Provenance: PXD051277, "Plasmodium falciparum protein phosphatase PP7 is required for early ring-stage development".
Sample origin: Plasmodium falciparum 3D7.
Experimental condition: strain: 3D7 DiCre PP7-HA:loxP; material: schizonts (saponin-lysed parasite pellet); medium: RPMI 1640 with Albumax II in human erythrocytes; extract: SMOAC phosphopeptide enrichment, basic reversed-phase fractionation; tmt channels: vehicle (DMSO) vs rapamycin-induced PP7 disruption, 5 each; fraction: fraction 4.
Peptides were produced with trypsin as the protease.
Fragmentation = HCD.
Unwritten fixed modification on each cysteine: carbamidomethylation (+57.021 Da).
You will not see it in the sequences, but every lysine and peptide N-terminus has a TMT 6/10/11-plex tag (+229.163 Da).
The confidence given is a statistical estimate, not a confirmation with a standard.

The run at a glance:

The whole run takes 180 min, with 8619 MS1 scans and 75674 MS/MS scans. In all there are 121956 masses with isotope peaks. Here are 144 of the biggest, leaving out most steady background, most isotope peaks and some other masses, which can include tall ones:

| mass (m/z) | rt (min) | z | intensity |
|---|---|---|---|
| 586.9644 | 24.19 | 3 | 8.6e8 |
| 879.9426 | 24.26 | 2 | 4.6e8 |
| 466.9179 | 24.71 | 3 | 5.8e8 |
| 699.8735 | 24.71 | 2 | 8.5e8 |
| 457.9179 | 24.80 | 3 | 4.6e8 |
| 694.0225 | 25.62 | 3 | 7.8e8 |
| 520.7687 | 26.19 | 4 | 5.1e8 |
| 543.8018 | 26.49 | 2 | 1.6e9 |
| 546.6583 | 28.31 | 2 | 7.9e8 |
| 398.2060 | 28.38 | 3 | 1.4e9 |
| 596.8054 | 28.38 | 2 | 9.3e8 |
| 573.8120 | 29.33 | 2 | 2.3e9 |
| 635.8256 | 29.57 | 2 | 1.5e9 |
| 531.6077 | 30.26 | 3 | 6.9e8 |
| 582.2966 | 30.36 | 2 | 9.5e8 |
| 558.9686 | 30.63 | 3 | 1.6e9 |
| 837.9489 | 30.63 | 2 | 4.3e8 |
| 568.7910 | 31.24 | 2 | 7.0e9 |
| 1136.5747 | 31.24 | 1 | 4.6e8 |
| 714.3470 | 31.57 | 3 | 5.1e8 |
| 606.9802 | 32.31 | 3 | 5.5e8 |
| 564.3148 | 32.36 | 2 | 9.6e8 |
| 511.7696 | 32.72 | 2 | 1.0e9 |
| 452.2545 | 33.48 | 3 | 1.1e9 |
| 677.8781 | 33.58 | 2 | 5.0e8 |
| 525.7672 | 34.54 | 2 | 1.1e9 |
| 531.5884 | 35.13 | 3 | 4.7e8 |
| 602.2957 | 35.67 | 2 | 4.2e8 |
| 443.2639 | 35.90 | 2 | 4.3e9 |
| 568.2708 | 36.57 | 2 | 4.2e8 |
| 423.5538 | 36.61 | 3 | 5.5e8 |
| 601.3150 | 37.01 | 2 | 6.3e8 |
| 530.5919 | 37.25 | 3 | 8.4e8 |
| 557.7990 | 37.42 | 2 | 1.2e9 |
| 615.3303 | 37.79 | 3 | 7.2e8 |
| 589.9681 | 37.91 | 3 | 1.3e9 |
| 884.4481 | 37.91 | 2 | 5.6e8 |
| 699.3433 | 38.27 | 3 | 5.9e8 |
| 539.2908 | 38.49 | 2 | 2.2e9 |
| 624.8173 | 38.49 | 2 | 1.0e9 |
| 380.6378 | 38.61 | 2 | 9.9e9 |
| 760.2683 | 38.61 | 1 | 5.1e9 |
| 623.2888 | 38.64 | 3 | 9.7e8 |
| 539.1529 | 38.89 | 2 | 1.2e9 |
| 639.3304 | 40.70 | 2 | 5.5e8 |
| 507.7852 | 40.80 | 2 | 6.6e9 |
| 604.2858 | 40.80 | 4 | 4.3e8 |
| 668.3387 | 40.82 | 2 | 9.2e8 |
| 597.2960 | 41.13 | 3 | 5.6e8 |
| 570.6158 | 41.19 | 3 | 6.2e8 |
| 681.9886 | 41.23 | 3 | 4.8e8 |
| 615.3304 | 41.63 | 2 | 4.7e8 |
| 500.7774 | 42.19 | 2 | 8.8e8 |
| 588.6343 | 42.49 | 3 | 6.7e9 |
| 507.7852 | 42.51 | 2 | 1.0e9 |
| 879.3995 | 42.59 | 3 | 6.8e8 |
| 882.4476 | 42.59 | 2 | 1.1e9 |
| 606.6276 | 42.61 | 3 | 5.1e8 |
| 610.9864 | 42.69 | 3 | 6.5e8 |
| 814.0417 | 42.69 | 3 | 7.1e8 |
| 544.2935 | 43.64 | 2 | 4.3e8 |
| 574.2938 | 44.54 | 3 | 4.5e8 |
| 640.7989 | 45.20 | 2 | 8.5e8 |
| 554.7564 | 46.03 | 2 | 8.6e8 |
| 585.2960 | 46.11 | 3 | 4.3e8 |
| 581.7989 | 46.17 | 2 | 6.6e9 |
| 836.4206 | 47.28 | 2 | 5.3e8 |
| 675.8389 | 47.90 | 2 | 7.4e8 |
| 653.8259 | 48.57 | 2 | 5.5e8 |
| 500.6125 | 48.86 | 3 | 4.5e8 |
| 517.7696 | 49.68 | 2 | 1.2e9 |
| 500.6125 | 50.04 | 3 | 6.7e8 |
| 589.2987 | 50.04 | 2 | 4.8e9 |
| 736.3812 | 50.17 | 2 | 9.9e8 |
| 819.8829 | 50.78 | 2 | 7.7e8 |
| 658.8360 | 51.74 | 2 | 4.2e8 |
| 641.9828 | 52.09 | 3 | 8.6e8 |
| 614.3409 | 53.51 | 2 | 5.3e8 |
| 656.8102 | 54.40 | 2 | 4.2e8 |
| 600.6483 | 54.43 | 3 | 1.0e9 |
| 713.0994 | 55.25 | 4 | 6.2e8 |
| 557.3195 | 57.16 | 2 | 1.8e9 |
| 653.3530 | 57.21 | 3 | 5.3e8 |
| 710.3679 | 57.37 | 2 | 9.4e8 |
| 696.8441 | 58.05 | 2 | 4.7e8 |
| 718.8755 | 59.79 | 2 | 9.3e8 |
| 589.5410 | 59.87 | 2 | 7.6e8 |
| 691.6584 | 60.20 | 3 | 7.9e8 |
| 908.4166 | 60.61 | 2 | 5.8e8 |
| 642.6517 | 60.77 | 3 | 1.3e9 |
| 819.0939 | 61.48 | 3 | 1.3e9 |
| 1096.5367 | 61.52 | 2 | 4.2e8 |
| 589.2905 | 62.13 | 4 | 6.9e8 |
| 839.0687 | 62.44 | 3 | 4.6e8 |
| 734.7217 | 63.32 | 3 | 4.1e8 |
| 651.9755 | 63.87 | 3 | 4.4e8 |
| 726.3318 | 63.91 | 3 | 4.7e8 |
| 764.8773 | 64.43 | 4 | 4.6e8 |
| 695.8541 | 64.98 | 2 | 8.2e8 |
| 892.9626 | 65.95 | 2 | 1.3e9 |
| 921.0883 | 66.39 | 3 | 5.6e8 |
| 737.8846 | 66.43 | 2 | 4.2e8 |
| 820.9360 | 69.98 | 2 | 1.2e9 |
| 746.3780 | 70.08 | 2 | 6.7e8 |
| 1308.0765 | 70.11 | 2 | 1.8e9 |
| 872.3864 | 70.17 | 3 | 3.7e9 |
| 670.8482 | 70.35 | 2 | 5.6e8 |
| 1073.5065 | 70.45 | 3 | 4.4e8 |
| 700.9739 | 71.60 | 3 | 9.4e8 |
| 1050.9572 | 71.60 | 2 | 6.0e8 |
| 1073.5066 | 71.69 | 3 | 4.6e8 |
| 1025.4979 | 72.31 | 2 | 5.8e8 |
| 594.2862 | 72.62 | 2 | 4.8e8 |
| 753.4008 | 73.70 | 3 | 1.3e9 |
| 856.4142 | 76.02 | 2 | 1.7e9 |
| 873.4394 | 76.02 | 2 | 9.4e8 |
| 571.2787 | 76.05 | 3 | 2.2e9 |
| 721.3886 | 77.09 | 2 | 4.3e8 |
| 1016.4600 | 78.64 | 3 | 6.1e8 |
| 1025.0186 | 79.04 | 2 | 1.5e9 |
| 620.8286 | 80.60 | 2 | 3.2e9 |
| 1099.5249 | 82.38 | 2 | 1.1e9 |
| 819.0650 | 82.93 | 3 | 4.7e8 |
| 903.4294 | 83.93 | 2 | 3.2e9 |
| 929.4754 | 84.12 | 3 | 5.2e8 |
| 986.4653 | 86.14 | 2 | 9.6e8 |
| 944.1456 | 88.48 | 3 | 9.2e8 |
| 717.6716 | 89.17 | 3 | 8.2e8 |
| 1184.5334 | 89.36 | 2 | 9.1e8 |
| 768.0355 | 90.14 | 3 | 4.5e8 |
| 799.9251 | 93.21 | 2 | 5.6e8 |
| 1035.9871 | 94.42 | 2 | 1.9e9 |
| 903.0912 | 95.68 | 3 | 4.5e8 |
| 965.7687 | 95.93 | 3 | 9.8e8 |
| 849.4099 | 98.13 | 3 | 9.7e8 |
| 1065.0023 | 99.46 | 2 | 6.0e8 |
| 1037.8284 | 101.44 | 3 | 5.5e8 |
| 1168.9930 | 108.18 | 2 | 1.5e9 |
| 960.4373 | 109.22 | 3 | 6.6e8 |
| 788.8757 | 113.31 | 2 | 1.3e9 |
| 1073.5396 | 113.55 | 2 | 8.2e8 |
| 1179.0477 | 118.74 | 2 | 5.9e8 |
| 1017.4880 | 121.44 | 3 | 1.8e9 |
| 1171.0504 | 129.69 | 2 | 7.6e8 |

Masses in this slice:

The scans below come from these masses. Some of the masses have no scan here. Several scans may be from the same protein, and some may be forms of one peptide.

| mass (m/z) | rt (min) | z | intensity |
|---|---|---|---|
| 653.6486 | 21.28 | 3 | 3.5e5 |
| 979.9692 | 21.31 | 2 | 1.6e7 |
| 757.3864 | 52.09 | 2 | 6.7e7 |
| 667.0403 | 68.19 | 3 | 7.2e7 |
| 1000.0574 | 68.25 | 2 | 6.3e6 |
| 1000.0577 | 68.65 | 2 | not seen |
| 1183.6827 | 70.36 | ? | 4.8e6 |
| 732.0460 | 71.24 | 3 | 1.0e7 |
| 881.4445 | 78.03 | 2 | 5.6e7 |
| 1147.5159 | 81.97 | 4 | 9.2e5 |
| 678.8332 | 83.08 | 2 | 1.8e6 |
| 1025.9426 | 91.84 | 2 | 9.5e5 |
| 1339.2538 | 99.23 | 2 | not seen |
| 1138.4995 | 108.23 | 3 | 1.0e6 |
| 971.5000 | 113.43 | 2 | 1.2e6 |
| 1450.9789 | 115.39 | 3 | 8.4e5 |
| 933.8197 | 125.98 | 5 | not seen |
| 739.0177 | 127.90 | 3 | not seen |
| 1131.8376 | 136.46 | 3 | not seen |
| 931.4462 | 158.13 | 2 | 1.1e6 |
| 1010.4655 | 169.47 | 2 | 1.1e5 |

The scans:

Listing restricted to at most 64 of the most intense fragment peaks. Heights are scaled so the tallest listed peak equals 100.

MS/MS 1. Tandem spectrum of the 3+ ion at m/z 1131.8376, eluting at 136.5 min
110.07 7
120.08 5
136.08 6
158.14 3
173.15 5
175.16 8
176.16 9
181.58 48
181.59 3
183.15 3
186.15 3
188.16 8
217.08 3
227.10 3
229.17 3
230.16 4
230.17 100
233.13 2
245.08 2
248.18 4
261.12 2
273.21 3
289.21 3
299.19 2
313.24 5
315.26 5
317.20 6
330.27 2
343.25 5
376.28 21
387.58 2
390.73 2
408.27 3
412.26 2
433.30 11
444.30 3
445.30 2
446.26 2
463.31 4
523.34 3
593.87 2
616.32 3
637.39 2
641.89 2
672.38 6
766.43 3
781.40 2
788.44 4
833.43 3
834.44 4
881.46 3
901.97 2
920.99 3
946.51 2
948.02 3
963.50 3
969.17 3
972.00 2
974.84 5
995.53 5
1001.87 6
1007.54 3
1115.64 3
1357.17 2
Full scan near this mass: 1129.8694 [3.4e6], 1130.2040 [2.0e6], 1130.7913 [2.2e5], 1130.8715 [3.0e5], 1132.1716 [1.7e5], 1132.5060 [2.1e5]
Potential peptides: not identified

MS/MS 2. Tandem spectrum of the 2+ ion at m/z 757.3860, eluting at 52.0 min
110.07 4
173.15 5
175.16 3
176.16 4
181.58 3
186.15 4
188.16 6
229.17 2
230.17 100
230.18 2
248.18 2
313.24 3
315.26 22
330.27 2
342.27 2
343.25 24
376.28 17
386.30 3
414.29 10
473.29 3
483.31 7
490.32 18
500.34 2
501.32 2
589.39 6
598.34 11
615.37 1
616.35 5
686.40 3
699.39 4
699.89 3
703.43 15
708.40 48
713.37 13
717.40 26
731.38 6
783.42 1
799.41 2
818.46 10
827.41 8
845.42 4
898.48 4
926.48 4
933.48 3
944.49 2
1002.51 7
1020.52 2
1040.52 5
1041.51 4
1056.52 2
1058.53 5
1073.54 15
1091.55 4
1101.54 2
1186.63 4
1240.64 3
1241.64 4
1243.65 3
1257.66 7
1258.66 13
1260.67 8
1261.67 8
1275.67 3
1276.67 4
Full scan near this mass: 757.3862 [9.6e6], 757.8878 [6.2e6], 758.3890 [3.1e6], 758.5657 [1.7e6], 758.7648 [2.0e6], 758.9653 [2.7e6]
Potential peptides:
1. IAS[+79.9663]DDNVNK	99%
Labelled peaks: 376.28 = y1, 490.32 = y2, 589.39 = y3, 703.43 = y4, 818.46 = y5, 933.48 = y6, 343.25 = b1, 414.29 = b2, 473.29 = y2-NH3, 686.40 = y4-NH3, 1002.51 = y7-H3PO4, 1073.54 = y8-H3PO4, 483.31 = b3-H3PO4, 598.34 = b4-H3PO4, 713.37 = b5-H3PO4, 827.41 = b6-H3PO4, 926.48 = b7-H3PO4, 1040.52 = b8-H3PO4, 315.26 = a1, 386.30 = a2, 708.40 = prec-H3PO4^2+, 230.17 = cleaved tag

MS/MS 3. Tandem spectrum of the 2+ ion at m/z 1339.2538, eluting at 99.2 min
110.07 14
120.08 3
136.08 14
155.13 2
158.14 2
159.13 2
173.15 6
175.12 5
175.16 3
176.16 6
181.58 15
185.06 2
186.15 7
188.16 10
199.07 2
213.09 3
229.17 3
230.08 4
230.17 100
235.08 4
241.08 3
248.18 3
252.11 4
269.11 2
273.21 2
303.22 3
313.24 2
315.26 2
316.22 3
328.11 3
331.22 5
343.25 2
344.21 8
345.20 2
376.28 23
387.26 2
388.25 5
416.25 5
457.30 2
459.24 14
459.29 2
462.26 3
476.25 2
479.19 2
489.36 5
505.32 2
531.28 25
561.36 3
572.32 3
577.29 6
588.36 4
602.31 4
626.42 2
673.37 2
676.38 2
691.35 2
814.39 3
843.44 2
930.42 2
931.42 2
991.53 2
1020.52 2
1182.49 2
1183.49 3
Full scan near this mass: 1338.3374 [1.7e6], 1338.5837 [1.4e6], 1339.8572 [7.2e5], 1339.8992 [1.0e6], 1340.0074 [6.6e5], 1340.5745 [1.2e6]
Potential peptides: not identified

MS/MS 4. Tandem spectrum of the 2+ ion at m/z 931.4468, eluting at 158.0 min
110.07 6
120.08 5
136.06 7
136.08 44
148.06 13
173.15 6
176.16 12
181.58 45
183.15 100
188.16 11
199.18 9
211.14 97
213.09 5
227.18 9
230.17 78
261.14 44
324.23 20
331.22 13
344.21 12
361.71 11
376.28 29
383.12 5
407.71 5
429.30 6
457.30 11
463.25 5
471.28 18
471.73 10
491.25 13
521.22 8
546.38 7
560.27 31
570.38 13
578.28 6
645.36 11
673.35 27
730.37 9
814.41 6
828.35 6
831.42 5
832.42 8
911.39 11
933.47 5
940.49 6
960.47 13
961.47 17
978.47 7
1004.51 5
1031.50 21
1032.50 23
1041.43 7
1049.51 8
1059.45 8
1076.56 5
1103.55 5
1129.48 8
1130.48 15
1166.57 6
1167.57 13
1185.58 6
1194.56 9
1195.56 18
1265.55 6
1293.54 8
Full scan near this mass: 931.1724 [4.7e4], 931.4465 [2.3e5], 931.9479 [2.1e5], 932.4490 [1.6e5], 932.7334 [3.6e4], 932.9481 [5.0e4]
Potential peptides:
1. TCS[+79.9663]IGTEAYVPLLE	98%
Labelled peaks: 148.06 = y1, 261.14 = y2, 471.28 = y4, 331.22 = b1, 491.25 = b2, 828.35 = b5, 1129.48 = b8, 560.27 = b3-H3PO4, 673.35 = b4-H3PO4, 730.37 = b5-H3PO4, 831.42 = b6-H3PO4, 911.39 = b6-H2O, 960.47 = b7-H3PO4, 1031.50 = b8-H3PO4, 1194.56 = b9-H3PO4, 463.25 = a2, 324.23 = int PLL, 136.08 = imm. Y, 230.17 = cleaved tag, 1032.50 = b8-H3PO4 isotope

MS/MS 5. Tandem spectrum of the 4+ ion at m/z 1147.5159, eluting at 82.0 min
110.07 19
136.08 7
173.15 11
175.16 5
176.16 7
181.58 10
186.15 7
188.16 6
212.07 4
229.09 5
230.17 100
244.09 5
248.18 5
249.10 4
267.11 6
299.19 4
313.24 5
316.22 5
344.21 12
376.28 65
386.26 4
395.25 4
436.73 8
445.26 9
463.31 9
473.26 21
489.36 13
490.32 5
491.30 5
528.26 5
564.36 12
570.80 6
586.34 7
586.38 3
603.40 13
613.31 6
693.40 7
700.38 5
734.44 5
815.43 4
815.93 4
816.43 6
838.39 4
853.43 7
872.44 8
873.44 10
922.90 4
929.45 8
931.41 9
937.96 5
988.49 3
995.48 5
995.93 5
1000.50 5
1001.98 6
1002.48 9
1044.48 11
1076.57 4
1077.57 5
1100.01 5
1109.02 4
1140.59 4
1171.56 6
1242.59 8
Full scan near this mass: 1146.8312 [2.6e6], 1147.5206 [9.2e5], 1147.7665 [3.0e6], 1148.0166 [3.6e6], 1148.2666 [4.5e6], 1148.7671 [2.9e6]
Potential peptides:
1. NEINNDDIKDDEEHEQDIDS[+79.9663]DDM[+15.9949]NINNNMNIK	90%
Labelled peaks: 376.28 = y1, 489.36 = y2, 603.40 = y3, 734.44 = y4, 1076.57 = y7, 344.21 = b1, 473.26 = b2, 586.34 = b3, 700.38 = b4, 929.45 = b6, 1044.48 = b7, 815.43 = b10^2+, 1001.98 = b13^2+, 586.38 = y3-NH3, 316.22 = a1, 445.26 = a2, 110.07 = imm. H, 230.17 = cleaved tag, 815.93 = b10^2+ isotope, 816.43 = b10^2+ 2nd isotope, 1002.48 = b13^2+ isotope

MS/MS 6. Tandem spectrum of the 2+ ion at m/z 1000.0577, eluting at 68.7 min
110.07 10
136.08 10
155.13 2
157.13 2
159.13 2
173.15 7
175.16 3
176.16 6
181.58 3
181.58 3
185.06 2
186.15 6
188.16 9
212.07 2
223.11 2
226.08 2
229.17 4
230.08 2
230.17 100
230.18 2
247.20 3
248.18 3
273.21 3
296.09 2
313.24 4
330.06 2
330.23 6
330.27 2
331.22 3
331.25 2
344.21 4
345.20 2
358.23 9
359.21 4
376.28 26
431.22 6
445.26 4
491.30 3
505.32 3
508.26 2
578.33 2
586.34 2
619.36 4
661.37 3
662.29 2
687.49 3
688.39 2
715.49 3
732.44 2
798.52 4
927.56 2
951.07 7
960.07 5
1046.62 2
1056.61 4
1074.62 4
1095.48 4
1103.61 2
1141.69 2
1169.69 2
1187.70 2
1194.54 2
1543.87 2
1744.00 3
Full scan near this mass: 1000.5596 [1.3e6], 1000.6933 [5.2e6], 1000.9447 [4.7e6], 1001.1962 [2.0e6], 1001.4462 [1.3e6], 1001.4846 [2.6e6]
Potential peptides:
1. QKT[+79.9663]EELLNEK	99%
Labelled peaks: 376.28 = y1, 505.32 = y2, 619.36 = y3, 732.44 = y4, 1103.61 = y7, 358.23 = b1, 715.49 = b2, 798.52 = b3-H3PO4, 927.56 = b4-H3PO4, 1056.61 = b5-H3PO4, 1169.69 = b6-H3PO4, 330.23 = a1, 687.49 = a2, 951.07 = prec-H3PO4^2+, 230.17 = cleaved tag

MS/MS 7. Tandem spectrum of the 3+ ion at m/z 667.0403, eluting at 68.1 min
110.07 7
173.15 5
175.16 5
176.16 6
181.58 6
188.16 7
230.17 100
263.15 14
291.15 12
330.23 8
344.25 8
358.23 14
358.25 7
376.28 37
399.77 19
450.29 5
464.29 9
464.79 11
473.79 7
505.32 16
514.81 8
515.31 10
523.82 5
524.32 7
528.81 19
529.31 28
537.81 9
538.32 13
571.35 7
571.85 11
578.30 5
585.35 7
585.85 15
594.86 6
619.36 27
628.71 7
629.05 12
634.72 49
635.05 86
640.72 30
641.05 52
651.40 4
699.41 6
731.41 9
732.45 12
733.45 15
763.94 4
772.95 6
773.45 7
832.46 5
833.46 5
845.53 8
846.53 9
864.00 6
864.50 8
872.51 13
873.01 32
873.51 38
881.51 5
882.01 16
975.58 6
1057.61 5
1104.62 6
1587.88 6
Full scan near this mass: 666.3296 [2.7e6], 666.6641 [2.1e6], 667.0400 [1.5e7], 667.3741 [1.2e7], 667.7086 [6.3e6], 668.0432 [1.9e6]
Same neutral mass as scan 6, at another charge. Recurring here: scan 6's b1, y1, y2, y3 and y4.
Potential peptides:
1. QKT[+79.9663]EELLNEK	99%
Labelled peaks: 376.28 = y1, 505.32 = y2, 619.36 = y3, 732.45 = y4, 845.53 = y5, 358.23 = b1, 358.25 = b2^2+, 399.77 = b3-H3PO4^2+, 464.29 = b4-H3PO4^2+, 528.81 = b5-H3PO4^2+, 585.35 = b6-H3PO4^2+, 330.23 = a1, 230.17 = cleaved tag

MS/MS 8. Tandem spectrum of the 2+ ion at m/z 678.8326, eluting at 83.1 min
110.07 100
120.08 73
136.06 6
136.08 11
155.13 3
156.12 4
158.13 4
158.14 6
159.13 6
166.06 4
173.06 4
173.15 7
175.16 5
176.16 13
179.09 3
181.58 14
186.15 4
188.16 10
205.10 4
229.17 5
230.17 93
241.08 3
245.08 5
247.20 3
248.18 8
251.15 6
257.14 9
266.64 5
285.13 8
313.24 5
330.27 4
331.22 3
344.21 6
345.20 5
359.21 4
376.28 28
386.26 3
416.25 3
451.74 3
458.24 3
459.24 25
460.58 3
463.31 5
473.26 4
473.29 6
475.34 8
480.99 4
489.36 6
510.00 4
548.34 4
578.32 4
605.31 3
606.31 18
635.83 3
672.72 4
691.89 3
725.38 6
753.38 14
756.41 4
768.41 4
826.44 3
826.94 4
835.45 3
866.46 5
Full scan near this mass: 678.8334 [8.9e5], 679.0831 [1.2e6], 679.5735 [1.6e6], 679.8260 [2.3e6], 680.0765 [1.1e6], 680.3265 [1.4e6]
Potential peptides: no confident match

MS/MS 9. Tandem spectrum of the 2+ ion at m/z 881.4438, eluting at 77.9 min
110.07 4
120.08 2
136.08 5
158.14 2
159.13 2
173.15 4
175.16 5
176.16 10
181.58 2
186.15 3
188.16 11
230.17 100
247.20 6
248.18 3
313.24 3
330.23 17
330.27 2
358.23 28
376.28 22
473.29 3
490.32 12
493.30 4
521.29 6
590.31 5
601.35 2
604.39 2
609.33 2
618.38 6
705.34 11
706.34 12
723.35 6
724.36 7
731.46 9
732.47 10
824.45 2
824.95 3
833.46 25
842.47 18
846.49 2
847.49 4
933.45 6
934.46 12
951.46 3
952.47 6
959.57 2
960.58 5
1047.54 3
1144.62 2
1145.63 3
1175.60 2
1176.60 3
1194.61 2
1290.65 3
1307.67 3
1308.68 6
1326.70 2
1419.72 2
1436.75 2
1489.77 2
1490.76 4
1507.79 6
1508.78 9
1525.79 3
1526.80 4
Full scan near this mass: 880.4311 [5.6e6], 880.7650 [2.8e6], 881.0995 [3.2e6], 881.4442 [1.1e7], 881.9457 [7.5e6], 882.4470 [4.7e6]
Potential peptides:
1. QYS[+79.9663]DIDLQNK	99%
Labelled peaks: 376.28 = y1, 490.32 = y2, 618.38 = y3, 731.46 = y4, 846.49 = y5, 959.57 = y6, 358.23 = b1, 521.29 = b2, 473.29 = y2-NH3, 601.35 = y3-NH3, 590.31 = b3-H3PO4, 705.34 = b4-H3PO4, 933.45 = b6-H3PO4, 330.23 = a1, 493.30 = a2, 136.08 = imm. Y, 230.17 = cleaved tag

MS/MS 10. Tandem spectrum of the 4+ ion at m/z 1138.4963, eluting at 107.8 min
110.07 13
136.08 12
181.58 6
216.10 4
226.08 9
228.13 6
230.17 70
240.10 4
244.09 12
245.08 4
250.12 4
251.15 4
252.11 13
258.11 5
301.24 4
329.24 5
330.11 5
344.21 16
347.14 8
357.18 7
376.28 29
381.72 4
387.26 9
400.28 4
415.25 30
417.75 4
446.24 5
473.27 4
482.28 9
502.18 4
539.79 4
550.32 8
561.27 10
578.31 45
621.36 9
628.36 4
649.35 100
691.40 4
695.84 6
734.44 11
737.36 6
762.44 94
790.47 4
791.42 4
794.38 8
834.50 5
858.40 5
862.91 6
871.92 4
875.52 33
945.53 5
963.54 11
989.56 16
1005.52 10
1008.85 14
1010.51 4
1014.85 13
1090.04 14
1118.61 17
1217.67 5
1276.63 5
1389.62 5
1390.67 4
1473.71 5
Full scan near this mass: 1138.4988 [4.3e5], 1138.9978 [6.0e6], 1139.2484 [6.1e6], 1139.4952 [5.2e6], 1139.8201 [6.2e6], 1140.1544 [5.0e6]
Potential peptides: no peptide assigned

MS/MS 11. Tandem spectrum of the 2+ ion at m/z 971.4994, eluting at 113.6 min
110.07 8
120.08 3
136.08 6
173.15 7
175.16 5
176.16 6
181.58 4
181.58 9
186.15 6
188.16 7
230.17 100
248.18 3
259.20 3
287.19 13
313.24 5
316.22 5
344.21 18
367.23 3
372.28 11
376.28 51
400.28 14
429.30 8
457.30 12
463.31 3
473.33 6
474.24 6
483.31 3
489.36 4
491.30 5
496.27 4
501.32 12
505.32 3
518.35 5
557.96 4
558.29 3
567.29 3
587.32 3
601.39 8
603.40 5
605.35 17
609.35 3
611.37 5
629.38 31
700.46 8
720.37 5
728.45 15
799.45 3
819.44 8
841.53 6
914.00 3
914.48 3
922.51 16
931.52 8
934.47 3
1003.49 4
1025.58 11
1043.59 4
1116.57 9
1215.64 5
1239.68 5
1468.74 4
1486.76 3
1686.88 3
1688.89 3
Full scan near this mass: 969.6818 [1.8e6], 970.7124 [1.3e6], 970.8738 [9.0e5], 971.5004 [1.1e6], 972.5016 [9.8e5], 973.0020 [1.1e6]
Potential peptides:
1. GLTQVLS[+79.9663]DVDNDK	99%
Labelled peaks: 376.28 = y1, 491.30 = y2, 605.35 = y3, 720.37 = y4, 819.44 = y5, 934.47 = y6, 287.19 = b1, 400.28 = b2, 501.32 = b3, 629.38 = b4, 728.45 = b5, 841.53 = b6, 1003.49 = y7-H3PO4, 1116.57 = y8-H3PO4, 1215.64 = y9-H3PO4, 483.31 = b3-H2O, 611.37 = b4-H2O, 1025.58 = b8-H3PO4, 1239.68 = b10-H3PO4, 1468.74 = b12-H3PO4, 259.20 = a1, 372.28 = a2, 473.33 = a3, 601.39 = a4, 700.46 = a5, 922.51 = prec-H3PO4^2+, 230.17 = cleaved tag

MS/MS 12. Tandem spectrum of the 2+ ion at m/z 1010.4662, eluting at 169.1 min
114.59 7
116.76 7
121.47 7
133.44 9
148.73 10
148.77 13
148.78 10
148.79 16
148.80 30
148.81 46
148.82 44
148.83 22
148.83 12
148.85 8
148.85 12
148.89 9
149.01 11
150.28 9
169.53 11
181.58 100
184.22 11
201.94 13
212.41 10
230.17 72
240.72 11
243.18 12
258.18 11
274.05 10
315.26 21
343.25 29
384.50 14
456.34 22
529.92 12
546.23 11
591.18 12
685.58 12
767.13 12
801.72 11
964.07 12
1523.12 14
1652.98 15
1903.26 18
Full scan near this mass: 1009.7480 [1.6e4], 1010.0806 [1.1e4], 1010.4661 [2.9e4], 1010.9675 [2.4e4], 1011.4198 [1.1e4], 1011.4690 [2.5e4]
Potential peptides: unknown

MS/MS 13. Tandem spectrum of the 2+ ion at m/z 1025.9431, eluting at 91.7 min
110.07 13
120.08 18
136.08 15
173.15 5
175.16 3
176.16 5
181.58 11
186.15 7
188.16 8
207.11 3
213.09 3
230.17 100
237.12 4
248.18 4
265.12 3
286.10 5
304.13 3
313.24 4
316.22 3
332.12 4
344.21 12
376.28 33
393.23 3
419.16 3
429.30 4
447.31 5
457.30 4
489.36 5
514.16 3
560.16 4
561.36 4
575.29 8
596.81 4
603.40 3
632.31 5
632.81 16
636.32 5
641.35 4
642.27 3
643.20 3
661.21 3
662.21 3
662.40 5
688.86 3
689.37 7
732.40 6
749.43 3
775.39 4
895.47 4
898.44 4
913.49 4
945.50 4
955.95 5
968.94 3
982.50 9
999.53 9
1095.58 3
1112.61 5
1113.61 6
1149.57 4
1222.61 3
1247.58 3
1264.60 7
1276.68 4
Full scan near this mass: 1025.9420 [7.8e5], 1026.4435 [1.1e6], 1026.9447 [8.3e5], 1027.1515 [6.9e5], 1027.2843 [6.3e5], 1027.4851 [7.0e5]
Potential peptides: unidentified

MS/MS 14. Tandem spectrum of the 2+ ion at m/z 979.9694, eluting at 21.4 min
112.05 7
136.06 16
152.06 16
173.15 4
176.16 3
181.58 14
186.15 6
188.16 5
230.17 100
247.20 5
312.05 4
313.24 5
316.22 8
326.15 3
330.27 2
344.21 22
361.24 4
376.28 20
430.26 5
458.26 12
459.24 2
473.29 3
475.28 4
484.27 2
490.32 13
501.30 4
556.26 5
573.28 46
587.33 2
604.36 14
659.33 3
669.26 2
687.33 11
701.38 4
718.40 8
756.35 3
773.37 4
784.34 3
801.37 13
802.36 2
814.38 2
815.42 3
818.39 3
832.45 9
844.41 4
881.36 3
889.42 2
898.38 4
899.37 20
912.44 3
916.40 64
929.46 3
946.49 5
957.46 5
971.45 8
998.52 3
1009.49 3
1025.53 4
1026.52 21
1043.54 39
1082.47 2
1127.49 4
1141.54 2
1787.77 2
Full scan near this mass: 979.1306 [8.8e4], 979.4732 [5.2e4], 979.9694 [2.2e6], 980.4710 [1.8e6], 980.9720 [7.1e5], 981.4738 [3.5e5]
Potential peptides:
1. NNDNNDPNNNNNK	99%
Labelled peaks: 376.28 = y1, 490.32 = y2, 604.36 = y3, 718.40 = y4, 832.45 = y5, 946.49 = y6, 1043.54 = y7, 344.21 = b1, 458.26 = b2, 573.28 = b3, 687.33 = b4, 801.37 = b5, 916.40 = b6, 1127.49 = b8, 473.29 = y2-NH3, 587.33 = y3-NH3, 701.38 = y4-NH3, 815.42 = y5-NH3, 929.46 = y6-NH3, 1026.52 = y7-NH3, 1141.54 = y8-NH3, 556.26 = b3-NH3, 784.34 = b5-NH3, 898.38 = b6-H2O, 899.37 = b6-NH3, 316.22 = a1, 430.26 = a2, 659.33 = a4, 773.37 = a5, 971.45 = prec-NH3^2+, 326.15 = int PNN, 230.17 = cleaved tag

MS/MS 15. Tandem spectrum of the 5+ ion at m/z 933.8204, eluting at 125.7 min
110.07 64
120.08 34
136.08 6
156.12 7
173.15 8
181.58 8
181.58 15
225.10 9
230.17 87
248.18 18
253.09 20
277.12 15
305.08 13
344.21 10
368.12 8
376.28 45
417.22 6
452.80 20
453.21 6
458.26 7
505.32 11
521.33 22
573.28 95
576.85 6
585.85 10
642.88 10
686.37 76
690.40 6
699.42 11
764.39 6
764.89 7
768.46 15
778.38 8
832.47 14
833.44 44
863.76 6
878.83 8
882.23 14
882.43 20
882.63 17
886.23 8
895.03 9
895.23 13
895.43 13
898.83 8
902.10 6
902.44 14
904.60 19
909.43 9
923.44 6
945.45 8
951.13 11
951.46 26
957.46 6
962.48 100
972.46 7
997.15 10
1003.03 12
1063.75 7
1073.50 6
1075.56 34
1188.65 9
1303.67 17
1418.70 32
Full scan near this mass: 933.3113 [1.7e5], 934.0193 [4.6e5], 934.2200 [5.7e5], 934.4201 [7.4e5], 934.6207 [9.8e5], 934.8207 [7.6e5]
Potential peptides: no reliable match

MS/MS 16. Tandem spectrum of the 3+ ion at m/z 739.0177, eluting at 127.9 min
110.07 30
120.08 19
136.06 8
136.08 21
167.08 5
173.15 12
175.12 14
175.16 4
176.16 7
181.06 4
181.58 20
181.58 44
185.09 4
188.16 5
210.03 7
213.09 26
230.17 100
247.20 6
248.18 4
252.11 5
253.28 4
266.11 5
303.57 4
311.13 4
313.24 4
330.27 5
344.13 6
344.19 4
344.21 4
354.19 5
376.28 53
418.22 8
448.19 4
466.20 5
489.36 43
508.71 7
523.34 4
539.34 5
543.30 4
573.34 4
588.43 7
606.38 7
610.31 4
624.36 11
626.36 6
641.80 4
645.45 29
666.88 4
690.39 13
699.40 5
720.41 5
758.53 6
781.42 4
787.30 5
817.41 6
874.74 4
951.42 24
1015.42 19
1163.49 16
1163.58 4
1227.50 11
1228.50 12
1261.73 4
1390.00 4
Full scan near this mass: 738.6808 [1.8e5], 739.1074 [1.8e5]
Potential peptides: no peptide assigned

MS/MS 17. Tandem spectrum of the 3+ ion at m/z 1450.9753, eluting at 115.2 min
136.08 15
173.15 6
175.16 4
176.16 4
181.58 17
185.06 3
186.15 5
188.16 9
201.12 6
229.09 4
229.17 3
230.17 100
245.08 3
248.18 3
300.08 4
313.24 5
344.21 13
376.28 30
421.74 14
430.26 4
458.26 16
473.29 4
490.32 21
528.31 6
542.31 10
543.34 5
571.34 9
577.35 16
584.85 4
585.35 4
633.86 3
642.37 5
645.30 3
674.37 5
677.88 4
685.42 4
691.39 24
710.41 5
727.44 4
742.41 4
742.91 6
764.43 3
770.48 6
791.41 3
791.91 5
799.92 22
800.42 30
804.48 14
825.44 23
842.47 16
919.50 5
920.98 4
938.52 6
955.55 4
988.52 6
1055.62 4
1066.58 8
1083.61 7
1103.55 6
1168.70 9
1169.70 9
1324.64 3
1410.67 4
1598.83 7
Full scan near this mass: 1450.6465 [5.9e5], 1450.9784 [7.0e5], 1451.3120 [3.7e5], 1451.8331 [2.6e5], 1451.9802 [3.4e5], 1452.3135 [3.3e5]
Potential peptides: unidentified

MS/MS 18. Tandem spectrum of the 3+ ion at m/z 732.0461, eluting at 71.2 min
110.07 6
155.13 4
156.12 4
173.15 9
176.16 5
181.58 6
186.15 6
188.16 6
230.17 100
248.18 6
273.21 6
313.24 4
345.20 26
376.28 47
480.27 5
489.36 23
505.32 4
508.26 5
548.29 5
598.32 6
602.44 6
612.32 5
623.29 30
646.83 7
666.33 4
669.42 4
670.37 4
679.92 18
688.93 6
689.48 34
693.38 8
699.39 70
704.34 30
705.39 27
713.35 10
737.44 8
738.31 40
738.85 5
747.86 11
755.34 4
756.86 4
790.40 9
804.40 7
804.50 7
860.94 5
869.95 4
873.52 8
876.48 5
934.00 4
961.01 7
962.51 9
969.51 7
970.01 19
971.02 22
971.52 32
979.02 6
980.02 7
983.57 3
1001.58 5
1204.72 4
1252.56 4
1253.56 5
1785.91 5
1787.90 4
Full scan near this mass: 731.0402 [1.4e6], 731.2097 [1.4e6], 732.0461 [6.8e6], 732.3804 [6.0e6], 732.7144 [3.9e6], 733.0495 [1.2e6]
Potential peptides:
1. DYDDKQS[+79.9663]DSIIK	99%
Labelled peaks: 376.28 = y1, 489.36 = y2, 602.44 = y3, 689.48 = y4, 804.50 = y5, 345.20 = b1, 508.26 = b2, 623.29 = b3, 738.31 = b4, 548.29 = b5^2+, 612.32 = b6^2+, 873.52 = y6-H3PO4, 1001.58 = y7-H3PO4, 679.92 = y8-H3PO4^2+, 737.44 = y9-H3PO4^2+, 876.48 = y11-H3PO4^2+, 646.83 = b7-H3PO4^2+, 704.34 = b8-H3PO4^2+, 747.86 = b9-H3PO4^2+, 804.40 = b10-H3PO4^2+, 860.94 = b11-H3PO4^2+, 480.27 = a2, 699.39 = prec-H3PO4^3+, 230.17 = cleaved tag

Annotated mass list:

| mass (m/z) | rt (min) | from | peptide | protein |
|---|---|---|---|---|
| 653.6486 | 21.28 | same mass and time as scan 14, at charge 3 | NNDNNDPNNNNNK | SUB2 |
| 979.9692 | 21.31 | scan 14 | NNDNNDPNNNNNK | SUB2 |
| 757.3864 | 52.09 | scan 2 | IAS[+79.9663]DDNVNK | SUB2 |
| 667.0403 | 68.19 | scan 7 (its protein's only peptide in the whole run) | QKT[+79.9663]EELLNEK | Uncharacterized protein (Q8IHQ6) (rests on one peptide) |
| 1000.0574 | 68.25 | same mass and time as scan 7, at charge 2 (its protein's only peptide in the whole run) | QKT[+79.9663]EELLNEK | Uncharacterized protein (Q8IHQ6) (rests on one peptide) |
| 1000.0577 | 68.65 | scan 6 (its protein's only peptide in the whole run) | QKT[+79.9663]EELLNEK | Uncharacterized protein (Q8IHQ6) (rests on one peptide) |
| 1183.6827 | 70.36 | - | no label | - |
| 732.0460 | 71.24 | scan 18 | DYDDKQS[+79.9663]DSIIK | Zinc finger protein, putative (Q8I2L0) |
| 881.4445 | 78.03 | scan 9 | QYS[+79.9663]DIDLQNK | SUB2 |
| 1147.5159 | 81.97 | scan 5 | NEINNDDIKDDEEHEQDIDS[+79.9663]DDM[+15.9949]NINNNMNIK | Zinc finger protein, putative (Q8I2L0) |
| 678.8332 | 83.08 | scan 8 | no label | - |
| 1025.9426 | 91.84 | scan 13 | no label | - |
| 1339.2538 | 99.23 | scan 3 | no label | - |
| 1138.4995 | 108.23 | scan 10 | no label | - |
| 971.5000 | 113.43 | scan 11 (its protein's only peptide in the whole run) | GLTQVLS[+79.9663]DVDNDK | Exosome complex exonuclease RRP6 (Q8IKX8) (rests on one peptide) |
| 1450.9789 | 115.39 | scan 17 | no label | - |
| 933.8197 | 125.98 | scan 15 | no label | - |
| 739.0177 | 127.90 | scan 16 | no label | - |
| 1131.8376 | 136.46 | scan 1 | no label | - |
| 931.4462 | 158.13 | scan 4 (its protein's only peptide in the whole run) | TCS[+79.9663]IGTEAYVPLLE | FP3 (rests on one peptide) |
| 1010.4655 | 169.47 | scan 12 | no label | - |

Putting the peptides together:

- Scans 2, 9 and 14: 3 peptides of Subtilisin-like protease 2 (SUB2, Q8IHZ5). These scans cover residues 518-530, 1238-1247 and 1322-1330 of its 1341 residues.
- Scans 5 and 18: 2 peptides of Zinc finger protein, putative (PF3D7_0930400.1, Q8I2L0). These scans cover residues 254-265 and 587-618 of its 915 residues.